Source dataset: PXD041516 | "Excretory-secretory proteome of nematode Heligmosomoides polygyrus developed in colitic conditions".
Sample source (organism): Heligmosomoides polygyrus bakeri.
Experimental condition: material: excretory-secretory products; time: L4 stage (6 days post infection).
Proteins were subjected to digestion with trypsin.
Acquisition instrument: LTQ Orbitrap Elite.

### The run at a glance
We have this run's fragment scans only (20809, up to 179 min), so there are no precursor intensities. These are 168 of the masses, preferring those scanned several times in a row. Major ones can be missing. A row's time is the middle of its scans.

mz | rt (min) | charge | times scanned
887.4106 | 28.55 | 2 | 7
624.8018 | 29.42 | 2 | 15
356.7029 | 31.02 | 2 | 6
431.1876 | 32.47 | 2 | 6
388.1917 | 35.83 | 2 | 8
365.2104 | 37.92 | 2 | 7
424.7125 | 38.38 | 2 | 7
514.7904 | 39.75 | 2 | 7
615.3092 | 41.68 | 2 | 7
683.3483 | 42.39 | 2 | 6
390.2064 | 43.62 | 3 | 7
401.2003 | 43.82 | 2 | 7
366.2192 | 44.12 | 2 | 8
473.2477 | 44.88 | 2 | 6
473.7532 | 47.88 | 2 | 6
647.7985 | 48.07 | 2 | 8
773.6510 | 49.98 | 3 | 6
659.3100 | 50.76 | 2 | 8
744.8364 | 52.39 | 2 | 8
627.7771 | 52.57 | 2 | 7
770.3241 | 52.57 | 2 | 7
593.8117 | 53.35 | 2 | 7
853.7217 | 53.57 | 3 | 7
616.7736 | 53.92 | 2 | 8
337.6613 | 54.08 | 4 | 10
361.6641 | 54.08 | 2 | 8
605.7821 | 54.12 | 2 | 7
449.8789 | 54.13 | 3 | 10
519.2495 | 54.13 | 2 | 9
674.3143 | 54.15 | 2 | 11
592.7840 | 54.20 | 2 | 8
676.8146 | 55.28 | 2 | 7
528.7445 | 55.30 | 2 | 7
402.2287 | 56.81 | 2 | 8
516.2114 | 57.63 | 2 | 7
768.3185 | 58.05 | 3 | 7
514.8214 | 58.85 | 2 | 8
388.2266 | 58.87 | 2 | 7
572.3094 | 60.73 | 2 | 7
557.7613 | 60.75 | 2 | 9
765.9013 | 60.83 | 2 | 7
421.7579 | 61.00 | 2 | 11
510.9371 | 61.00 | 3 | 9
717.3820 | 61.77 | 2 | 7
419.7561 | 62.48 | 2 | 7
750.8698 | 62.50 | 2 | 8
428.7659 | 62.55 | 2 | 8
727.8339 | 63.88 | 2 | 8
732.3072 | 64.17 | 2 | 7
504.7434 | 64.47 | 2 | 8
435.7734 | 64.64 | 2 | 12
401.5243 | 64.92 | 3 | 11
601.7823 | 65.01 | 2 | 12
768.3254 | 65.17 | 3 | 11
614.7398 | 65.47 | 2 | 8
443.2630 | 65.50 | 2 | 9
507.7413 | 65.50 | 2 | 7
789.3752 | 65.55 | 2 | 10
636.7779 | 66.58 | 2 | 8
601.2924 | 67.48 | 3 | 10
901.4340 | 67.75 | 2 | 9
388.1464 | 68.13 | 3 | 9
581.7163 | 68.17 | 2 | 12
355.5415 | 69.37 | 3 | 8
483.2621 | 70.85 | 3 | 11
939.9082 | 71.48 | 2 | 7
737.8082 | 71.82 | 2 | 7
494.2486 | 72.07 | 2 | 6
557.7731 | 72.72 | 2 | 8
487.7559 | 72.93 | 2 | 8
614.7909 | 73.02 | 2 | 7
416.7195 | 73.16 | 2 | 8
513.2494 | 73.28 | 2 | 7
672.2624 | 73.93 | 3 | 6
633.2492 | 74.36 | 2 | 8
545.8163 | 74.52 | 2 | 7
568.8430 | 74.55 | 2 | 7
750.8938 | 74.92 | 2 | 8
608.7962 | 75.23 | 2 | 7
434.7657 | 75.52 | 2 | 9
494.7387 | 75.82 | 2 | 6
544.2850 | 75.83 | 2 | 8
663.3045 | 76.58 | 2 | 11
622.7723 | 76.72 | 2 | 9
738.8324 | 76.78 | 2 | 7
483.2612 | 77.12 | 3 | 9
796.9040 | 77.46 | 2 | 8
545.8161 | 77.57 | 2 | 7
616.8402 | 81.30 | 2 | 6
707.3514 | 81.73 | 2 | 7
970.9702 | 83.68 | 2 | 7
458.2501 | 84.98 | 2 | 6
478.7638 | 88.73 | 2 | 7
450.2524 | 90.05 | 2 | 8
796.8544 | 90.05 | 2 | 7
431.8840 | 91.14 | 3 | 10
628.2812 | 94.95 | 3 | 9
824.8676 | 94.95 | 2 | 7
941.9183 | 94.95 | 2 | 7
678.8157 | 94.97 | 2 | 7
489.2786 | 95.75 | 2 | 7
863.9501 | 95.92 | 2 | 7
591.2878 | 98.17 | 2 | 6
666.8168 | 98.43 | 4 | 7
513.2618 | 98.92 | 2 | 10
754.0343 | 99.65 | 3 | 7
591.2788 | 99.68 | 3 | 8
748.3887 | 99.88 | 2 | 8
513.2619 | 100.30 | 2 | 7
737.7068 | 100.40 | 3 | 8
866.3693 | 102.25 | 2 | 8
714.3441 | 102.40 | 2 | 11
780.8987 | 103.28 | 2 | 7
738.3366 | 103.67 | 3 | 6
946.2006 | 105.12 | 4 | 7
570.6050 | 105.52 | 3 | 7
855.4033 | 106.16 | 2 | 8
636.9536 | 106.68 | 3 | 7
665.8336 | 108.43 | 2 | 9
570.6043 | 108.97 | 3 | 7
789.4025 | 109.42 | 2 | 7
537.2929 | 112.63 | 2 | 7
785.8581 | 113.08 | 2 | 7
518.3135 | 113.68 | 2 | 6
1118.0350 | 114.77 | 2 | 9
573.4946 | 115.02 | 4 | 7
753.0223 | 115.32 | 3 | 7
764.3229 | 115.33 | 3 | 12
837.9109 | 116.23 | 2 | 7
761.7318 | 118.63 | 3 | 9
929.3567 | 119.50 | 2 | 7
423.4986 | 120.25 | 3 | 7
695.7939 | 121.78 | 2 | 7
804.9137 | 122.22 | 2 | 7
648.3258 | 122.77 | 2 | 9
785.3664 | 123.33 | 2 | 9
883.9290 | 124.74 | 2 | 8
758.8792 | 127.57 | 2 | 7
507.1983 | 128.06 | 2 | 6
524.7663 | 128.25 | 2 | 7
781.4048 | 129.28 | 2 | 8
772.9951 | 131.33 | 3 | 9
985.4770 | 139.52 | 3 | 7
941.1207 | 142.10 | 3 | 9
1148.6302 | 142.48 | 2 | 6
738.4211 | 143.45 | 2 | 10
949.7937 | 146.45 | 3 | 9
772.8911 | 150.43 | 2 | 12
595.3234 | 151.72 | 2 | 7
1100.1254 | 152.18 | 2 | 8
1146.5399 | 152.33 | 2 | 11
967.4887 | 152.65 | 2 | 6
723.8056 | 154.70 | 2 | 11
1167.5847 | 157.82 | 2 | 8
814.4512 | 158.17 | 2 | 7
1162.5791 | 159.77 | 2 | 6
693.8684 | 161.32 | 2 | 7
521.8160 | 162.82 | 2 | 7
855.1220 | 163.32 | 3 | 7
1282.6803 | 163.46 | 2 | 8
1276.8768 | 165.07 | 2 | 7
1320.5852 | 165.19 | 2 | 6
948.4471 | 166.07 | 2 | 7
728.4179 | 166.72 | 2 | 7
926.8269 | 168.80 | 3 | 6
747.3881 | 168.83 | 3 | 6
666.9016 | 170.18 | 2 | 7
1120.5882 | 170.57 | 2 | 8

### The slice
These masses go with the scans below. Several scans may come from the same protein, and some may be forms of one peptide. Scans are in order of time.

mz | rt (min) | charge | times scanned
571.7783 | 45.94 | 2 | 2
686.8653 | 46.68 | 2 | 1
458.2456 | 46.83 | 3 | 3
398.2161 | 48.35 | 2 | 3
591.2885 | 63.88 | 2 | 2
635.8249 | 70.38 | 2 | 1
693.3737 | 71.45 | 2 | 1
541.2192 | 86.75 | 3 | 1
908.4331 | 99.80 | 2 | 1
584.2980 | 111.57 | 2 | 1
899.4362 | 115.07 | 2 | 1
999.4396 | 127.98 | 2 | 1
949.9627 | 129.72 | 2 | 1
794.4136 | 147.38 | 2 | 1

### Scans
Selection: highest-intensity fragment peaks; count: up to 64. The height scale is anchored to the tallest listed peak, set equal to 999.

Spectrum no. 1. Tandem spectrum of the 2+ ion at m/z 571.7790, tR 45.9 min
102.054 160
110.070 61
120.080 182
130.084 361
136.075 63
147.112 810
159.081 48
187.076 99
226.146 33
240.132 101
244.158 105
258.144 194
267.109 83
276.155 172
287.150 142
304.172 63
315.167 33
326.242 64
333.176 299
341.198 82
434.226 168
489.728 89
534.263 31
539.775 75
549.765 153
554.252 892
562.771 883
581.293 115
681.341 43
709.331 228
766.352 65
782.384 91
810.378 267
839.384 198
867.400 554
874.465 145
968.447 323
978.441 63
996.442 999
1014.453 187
Top hit: FREEFTGEK
Probability: 99%
Identified fragments:
- 102.054: immonium E
- 120.080: immonium F
- 130.084: y1-NH3
- 147.112: y1
- 258.144: y2-H2O
- 276.155: y2
- 287.150: b2-NH3
- 304.172: b2
- 315.167: y3-H2O
- 333.176: y3
- 434.226: y4
- 562.771: parent-H2O++
- 581.293: y5
- 709.331: b5
- 782.384: a6
- 810.378: b6
- 839.384: y7
- 867.400: b7
- 968.447: a8
- 978.441: b8-H2O
- 996.442: b8

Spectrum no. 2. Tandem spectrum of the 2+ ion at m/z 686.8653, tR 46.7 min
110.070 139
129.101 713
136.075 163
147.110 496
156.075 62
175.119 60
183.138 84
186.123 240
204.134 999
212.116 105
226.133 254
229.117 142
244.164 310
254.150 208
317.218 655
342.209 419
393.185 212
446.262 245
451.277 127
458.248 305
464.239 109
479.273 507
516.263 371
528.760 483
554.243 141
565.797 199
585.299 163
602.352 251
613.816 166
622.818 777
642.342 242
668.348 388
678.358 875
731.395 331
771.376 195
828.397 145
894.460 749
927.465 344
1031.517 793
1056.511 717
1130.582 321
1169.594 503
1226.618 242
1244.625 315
Top hit: KNVHYEGVELGK
Probability: 99%
Identified fragments:
- 110.070: immonium H
- 129.101: y1-H2O
- 136.075: immonium Y
- 147.110: y1
- 186.123: y2-H2O
- 204.134: y2
- 229.117: internal-VE
- 317.218: y3
- 342.209: b3
- 446.262: y4
- 451.277: a4
- 464.239: b8++
- 479.273: b4
- 516.263: y9++
- 528.760: b9++
- 565.797: y10++
- 585.299: b10++
- 602.352: y6
- 613.816: b11++
- 622.818: y11++
- 642.342: b5
- 678.358: parent-NH3++
- 731.395: y7
- 771.376: b6
- 828.397: b7
- 894.460: y8
- 927.465: b8
- 1031.517: y9
- 1056.511: b9
- 1130.582: y10
- 1169.594: b10
- 1226.618: b11
- 1244.625: y11

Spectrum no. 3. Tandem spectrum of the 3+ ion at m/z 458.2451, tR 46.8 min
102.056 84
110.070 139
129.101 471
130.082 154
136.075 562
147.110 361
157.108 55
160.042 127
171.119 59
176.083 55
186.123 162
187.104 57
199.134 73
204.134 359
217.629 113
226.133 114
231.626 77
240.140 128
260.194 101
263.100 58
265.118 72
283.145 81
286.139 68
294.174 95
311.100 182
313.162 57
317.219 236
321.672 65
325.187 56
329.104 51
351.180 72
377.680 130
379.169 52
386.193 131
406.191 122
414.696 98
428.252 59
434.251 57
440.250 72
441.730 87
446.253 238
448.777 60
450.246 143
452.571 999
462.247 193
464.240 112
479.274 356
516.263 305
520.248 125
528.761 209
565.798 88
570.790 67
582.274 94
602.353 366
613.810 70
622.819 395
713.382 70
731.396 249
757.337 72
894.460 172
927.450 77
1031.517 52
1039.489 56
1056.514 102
Same neutral mass as scan 2, in a different charge state and at about the same time. Recurring here: scan 2's y3, y6, y7, y8, y9, y9++, y10++ and y11++.
Top hit: KNVHYEGVELGK
Probability: 99%
Identified fragments:
- 102.056: immonium E
- 110.070: immonium H
- 129.101: y1-H2O
- 136.075: immonium Y
- 186.123: y2-H2O
- 204.134: y2
- 231.626: b4-NH3++
- 240.140: b4++
- 286.139: internal-EGV
- 313.162: b5-NH3++
- 317.219: y3
- 321.672: b5++
- 325.187: b3-NH3
- 351.180: internal-NVH
- 377.680: b6-NH3++
- 386.193: b6++
- 406.191: b7-NH3++
- 428.252: y4-H2O
- 452.571: parent-NH3+++
- 462.247: b4-NH3
- 464.240: b8++
- 479.274: b4
- 516.263: y9++
- 520.248: b9-NH3++
- 528.761: b9++
- 565.798: y10++
- 602.353: y6
- 613.810: b11++
- 622.819: y11++
- 713.382: y7-H2O
- 731.396: y7
- 894.460: y8
- 1031.517: y9
- 1039.489: b9-NH3
- 1056.514: b9

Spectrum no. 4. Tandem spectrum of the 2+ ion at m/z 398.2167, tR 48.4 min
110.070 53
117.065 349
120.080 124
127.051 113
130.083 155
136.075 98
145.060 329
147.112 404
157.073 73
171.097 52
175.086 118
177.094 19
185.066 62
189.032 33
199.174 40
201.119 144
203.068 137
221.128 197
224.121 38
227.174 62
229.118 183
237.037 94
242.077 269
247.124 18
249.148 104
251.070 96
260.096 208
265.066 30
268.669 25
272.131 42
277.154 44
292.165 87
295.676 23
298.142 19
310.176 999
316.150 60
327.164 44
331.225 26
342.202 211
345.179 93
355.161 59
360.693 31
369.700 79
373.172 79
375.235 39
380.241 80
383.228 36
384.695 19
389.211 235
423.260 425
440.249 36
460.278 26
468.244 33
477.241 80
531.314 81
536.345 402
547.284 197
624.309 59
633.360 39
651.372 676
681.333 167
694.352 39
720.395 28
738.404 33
Top hit: DGSLLYK
Probability: 95%
Identified fragments:
- 136.075: immonium Y
- 145.060: a2
- 147.112: y1
- 227.174: internal-LL
- 242.077: b3-H2O
- 277.154: internal-LY
- 292.165: y2-H2O
- 310.176: y2
- 345.179: a4
- 355.161: b4-H2O
- 373.172: b4
- 389.211: parent-H2O++
- 423.260: y3
- 468.244: b5-H2O
- 536.345: y4

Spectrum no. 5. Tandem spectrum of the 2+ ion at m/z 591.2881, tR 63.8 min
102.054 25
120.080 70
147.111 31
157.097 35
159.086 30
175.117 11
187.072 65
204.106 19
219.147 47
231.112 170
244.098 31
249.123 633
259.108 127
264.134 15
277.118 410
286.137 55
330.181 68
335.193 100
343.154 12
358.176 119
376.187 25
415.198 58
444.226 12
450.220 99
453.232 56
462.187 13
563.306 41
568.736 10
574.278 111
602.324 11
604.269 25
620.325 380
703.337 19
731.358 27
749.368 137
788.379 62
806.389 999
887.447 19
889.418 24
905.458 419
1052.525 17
Top hit: EFVGEGLDSTK
Probability: 99%
Identified fragments:
- 102.054: a1
- 120.080: immonium F
- 147.111: y1
- 157.097: internal-VG
- 187.072: internal-GE
- 249.123: a2
- 259.108: b2-H2O
- 277.118: b2
- 286.137: internal-VGE
- 335.193: y3
- 358.176: b3-H2O
- 376.187: b3
- 415.198: b4-H2O
- 444.226: y9-H2O++
- 450.220: y4
- 453.232: y9++
- 563.306: y5
- 620.325: y6
- 731.358: y7-H2O
- 749.368: y7
- 788.379: y8-H2O
- 806.389: y8
- 887.447: y9-H2O
- 905.458: y9
- 1052.525: y10

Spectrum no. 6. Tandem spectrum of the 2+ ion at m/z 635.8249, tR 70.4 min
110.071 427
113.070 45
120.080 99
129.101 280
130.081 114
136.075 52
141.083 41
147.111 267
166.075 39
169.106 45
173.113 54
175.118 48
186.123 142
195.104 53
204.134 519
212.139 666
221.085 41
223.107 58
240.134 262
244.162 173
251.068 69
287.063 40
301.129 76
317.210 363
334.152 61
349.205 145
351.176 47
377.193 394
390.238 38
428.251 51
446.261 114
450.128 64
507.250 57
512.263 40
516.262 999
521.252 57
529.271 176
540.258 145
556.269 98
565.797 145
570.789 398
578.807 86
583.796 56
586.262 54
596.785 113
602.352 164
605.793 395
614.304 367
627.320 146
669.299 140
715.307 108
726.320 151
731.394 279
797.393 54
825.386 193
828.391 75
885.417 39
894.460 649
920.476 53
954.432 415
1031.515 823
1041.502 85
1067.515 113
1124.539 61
Against scan 3, this peptide measures about 102.08 Da lighter. Recurring here: that scan's y2, y6, y7, y8, y9, y9++ and y10++. Shifted by that mass: scan 3's b4 to 377.193 (b3 here), b9 to 954.432 (b8 here).
Top hit: [+26.0157]-NVHYEGVELGK
Probability: 75%
Identified fragments:
- 110.071: immonium H
- 113.070: a1
- 129.101: y1-H2O
- 136.075: immonium Y
- 147.111: y1
- 186.123: y2-H2O
- 204.134: y2
- 212.139: a2
- 223.107: b2-NH3
- 240.134: b2
- 301.129: internal-HY
- 377.193: b3
- 428.251: y4-H2O
- 446.261: y4
- 507.250: y9-H2O++
- 512.263: a4
- 516.262: y9++
- 540.258: b4
- 565.797: y10++
- 602.352: y6
- 669.299: b5
- 726.320: b6
- 731.394: y7
- 797.393: a7
- 825.386: b7
- 894.460: y8
- 954.432: b8
- 1031.515: y9
- 1067.515: b9
- 1124.539: b10

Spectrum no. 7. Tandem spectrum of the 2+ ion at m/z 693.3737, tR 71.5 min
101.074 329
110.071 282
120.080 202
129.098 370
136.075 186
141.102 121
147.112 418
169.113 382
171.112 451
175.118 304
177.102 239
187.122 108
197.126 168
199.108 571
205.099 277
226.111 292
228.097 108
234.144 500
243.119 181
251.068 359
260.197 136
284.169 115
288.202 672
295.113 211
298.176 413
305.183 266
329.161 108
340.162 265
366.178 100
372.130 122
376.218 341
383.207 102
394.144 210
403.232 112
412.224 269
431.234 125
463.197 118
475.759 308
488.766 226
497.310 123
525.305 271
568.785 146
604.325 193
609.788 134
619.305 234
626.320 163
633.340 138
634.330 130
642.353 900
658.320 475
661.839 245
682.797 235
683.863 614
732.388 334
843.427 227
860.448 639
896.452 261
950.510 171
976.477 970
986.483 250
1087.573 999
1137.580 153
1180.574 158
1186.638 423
Top hit: TPVNLQQDIAASK isolated at M+1
Probability: 99%
Identified fragments:
- 147.112: y1
- 171.112: a2
- 199.108: b2
- 234.144: y2
- 298.176: b3
- 305.183: y3
- 376.218: y4
- 412.224: b4
- 497.310: a5
- 525.305: b5
- 604.325: y6
- 633.340: y12-H2O++
- 642.353: y12++
- 683.863: parent-H2O++
- 732.388: y7
- 843.427: y8-NH3
- 860.448: y8
- 896.452: b8
- 1087.573: y10
- 1186.638: y11

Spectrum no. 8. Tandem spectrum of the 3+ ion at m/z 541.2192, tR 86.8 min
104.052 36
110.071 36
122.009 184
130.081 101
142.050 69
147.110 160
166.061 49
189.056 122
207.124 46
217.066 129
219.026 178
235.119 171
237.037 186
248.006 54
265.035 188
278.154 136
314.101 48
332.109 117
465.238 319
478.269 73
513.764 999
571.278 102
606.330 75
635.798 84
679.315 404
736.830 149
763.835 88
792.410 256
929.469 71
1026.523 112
Top hit: C[+45.9877]DSEDPHWQSLMK
Probability: 75%
Identified fragments:
- 104.052: immonium M
- 110.071: immonium H
- 122.009: a1
- 207.124: internal-PH-CO
- 235.119: internal-PH
- 237.037: a2
- 265.035: b2
- 278.154: y2
- 314.101: internal-DSE-H2O
- 332.109: internal-DSE
- 465.238: y7++
- 478.269: y4
- 513.764: y8++
- 571.278: y9++
- 606.330: y5
- 635.798: y10++
- 679.315: y11++
- 736.830: y12++
- 792.410: y6
- 929.469: y7
- 1026.523: y8

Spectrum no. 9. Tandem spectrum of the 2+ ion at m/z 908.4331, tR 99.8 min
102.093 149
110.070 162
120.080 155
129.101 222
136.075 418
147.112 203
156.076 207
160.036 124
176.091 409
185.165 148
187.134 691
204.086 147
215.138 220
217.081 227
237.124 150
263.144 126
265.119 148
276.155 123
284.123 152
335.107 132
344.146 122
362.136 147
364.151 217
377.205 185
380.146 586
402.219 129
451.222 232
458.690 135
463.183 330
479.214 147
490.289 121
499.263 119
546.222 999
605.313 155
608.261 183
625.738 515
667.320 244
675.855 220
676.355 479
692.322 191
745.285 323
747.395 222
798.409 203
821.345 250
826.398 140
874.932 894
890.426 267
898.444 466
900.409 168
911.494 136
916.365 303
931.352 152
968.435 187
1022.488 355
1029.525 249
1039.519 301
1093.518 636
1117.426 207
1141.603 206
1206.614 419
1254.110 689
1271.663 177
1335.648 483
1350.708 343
Top hit: YTDVELAM[+15.9949]QAADLTEK isolated at M+2
Probability: 99%
Identified fragments:
- 129.101: y1-H2O
- 136.075: immonium Y
- 147.112: y1
- 237.124: a2
- 265.119: b2
- 276.155: y2
- 344.146: internal-DVE
- 362.136: b3-H2O
- 377.205: y3
- 380.146: b3
- 451.222: a4
- 479.214: b4
- 490.289: y4
- 605.313: y5
- 608.261: b5
- 676.355: y6
- 747.395: y7
- 1022.488: y9
- 1029.525: y10-CH4SO
- 1093.518: y10
- 1206.614: y11
- 1335.648: y12

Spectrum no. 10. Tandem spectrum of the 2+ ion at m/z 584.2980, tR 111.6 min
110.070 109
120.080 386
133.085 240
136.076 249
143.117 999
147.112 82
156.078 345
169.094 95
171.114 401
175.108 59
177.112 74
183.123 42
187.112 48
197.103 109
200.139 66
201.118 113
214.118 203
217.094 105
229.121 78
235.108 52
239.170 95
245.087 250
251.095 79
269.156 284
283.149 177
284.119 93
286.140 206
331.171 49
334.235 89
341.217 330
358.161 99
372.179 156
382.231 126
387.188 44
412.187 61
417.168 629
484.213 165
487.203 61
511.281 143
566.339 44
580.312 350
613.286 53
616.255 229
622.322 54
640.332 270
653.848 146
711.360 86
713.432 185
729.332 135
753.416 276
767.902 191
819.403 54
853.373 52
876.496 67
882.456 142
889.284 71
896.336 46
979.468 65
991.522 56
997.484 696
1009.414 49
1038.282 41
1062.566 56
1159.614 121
Top hit: AVDELEEILH
Probability: 99%
Identified fragments:
- 110.070: immonium H
- 143.117: a2
- 156.078: y1
- 171.114: b2
- 286.140: b3
- 358.161: internal-DEL
- 372.179: internal-ELE
- 487.203: internal-DELE
- 622.322: y5-H2O
- 640.332: y5
- 753.416: y6
- 882.456: y7
- 979.468: y8-H2O
- 997.484: y8

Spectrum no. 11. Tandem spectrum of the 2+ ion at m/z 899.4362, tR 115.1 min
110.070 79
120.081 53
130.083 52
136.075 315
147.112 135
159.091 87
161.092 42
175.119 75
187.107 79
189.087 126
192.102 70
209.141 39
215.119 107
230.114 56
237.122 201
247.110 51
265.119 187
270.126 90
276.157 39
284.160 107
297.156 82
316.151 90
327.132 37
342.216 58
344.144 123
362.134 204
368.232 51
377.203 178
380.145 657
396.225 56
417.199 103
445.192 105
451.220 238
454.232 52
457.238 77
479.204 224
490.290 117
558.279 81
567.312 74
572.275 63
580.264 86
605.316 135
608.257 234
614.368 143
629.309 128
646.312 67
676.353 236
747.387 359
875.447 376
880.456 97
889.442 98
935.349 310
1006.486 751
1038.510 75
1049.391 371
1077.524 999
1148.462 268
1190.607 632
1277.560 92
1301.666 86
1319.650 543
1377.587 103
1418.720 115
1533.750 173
Top hit: YTDVELAMQAADLTEK
Probability: 99%
Identified fragments:
- 136.075: immonium Y
- 147.112: y1
- 237.122: a2
- 247.110: b2-H2O
- 265.119: b2
- 276.157: y2
- 316.151: internal-TDV
- 344.144: internal-DVE
- 362.134: b3-H2O
- 377.203: y3
- 380.145: b3
- 445.192: internal-TDVE
- 490.290: y4
- 580.264: a5
- 605.316: y5
- 608.257: b5
- 676.353: y6
- 747.387: y7
- 875.447: y8
- 1006.486: y9
- 1077.524: y10
- 1190.607: y11
- 1319.650: y12
- 1418.720: y13
- 1533.750: y14

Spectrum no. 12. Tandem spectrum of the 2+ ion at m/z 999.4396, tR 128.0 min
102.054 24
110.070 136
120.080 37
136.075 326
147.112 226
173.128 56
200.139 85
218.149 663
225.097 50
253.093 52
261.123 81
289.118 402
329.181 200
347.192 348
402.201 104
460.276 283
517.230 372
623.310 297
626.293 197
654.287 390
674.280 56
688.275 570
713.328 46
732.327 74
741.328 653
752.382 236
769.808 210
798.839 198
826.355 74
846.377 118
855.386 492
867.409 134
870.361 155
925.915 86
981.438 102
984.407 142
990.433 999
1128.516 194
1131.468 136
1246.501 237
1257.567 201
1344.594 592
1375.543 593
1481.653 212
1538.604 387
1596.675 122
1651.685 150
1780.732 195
Top hit: [+26.0157]-FDLDHSENFDEYLEAK
Probability: 60%
Identified fragments:
- 102.054: immonium E
- 110.070: immonium H
- 120.080: immonium F
- 136.075: immonium Y
- 147.112: y1
- 200.139: y2-H2O
- 218.149: y2
- 225.097: internal-HS
- 253.093: internal-DH
- 261.123: a2
- 289.118: b2
- 329.181: y3-H2O
- 347.192: y3
- 402.201: b3
- 460.276: y4
- 517.230: b4
- 626.293: a5
- 654.287: b5
- 688.275: b11++
- 732.327: y12-H2O++
- 752.382: y6
- 769.808: b12++
- 798.839: y13++
- 826.355: b13++
- 846.377: y14-H2O++
- 855.386: y14++
- 867.409: y7
- 870.361: b7
- 984.407: b8
- 990.433: parent-H2O++
- 1128.516: y9
- 1131.468: b9
- 1246.501: b10
- 1257.567: y10
- 1344.594: y11
- 1375.543: b11
- 1481.653: y12
- 1538.604: b12
- 1596.675: y13
- 1651.685: b13
- 1780.732: b14

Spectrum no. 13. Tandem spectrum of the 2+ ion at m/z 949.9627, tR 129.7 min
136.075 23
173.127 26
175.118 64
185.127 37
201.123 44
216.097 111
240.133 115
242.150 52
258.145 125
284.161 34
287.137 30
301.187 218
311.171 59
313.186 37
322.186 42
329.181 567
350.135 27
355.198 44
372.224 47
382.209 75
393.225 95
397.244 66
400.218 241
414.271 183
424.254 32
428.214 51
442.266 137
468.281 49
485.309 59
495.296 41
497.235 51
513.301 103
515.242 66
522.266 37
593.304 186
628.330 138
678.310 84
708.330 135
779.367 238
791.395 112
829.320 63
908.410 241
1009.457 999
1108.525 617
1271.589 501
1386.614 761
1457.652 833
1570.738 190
Top hit: LSGALADYVTEADAEAFR
Probability: 99%
Identified fragments:
- 136.075: immonium Y
- 173.127: a2
- 175.118: y1
- 185.127: internal-AL
- 201.123: b2
- 216.097: internal-SGA
- 240.133: b3-H2O
- 242.150: internal-GAL
- 258.145: b3
- 301.187: a4
- 311.171: b4-H2O
- 313.186: internal-GALA
- 322.186: y2
- 329.181: b4
- 350.135: internal-ADY
- 393.225: y3
- 414.271: a5
- 424.254: b5-H2O
- 442.266: b5
- 485.309: a6
- 495.296: b6-H2O
- 513.301: b6
- 522.266: y4
- 593.304: y5
- 628.330: b7
- 708.330: y6
- 779.367: y7
- 791.395: b8
- 908.410: y8
- 1009.457: y9
- 1108.525: y10
- 1271.589: y11
- 1386.614: y12
- 1457.652: y13
- 1570.738: y14

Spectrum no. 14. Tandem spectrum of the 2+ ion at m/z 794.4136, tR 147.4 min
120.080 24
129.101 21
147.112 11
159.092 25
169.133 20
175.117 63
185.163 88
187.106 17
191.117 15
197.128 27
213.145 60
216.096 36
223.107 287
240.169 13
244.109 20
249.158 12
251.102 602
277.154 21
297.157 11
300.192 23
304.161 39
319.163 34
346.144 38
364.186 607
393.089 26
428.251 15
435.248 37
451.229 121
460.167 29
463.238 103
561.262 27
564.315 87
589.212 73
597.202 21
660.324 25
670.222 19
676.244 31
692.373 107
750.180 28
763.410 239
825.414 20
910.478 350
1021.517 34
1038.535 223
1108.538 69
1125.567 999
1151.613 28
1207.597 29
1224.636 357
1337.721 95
Top hit: SYLVSQFAQIFER
Probability: 99%
Identified fragments:
- 120.080: immonium F
- 175.117: y1
- 187.106: internal-VS
- 216.096: internal-SQ
- 223.107: a2
- 249.158: internal-YL-CO
- 251.102: b2
- 277.154: internal-YL
- 300.192: internal-LVS
- 304.161: y2
- 364.186: b3
- 428.251: internal-LVSQ
- 451.229: y3
- 564.315: y4
- 692.373: y5
- 763.410: y6
- 825.414: b7
- 910.478: y7
- 1021.517: y8-NH3
- 1038.535: y8
- 1108.538: y9-NH3
- 1125.567: y9
- 1224.636: y10
- 1337.721: y11

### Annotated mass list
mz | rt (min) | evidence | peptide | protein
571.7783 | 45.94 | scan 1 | FREEFTGEK | SERPIN domain-containing protein (A0A183G711)
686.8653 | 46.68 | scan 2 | KNVHYEGVELGK | FABP domain-containing protein (A0A183GBA0)
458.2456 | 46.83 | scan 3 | KNVHYEGVELGK | FABP domain-containing protein (A0A183GBA0)
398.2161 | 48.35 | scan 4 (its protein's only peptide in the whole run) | DGSLLYK | Dipeptidyl-peptidase IV (A0A8L8Q1P0) (rests on one peptide)
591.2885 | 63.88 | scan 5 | EFVGEGLDSTK | FABP domain-containing protein (A0A183GBA0)
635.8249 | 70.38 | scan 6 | [+26.0157]-NVHYEGVELGK (uncertain) | FABP domain-containing protein (A0A183GBA0), if the peptide is right
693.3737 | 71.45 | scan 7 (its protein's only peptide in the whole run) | TPVNLQQDIAASK isolated at M+1 | Immunoglobulin I-set domain protein (A0A3P8B708) (rests on one peptide)
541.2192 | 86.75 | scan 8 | C[+45.9877]DSEDPHWQSLMK (uncertain) | -
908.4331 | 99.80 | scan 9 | YTDVELAM[+15.9949]QAADLTEK isolated at M+2 | Heat shock 70 kDa protein 14 (A0A8L8KS98)
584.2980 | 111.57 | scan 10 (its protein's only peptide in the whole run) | AVDELEEILH | Immunoglobulin I-set domain protein (A0A3P8B708) (rests on one peptide)
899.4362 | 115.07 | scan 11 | YTDVELAMQAADLTEK | Heat shock 70 kDa protein 14 (A0A8L8KS98)
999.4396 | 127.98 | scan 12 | [+26.0157]-FDLDHSENFDEYLEAK (uncertain) | FABP domain-containing protein (A0A183GBA0), if the peptide is right
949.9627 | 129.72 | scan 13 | LSGALADYVTEADAEAFR | Heat shock 70 kDa protein 14 (A0A8L8KS98)
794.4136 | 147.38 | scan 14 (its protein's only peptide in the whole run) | SYLVSQFAQIFER | Phospholipase D domain protein (A0A183GPL5) (rests on one peptide)

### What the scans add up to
- Scans 2, 3 and 5: 2 peptides of FABP domain-containing protein (HPBE_LOCUS19360, A0A183GBA0). These scans cover residues 82-104 of its 192 residues. Scans 6 and 12 may belong here too.
- Scans 7 and 10: 2 peptides of Immunoglobulin I-set domain protein (HPBE_LOCUS6283, A0A3P8B708). These scans cover residues 4-16 and 2310-2319 of its 3783 residues.
- Scans 9, 11 and 13: 2 peptides of Heat shock 70 kDa protein 14 (A0A8L8KS98). These scans cover residues 448-463 and 483-500 of its 680 residues.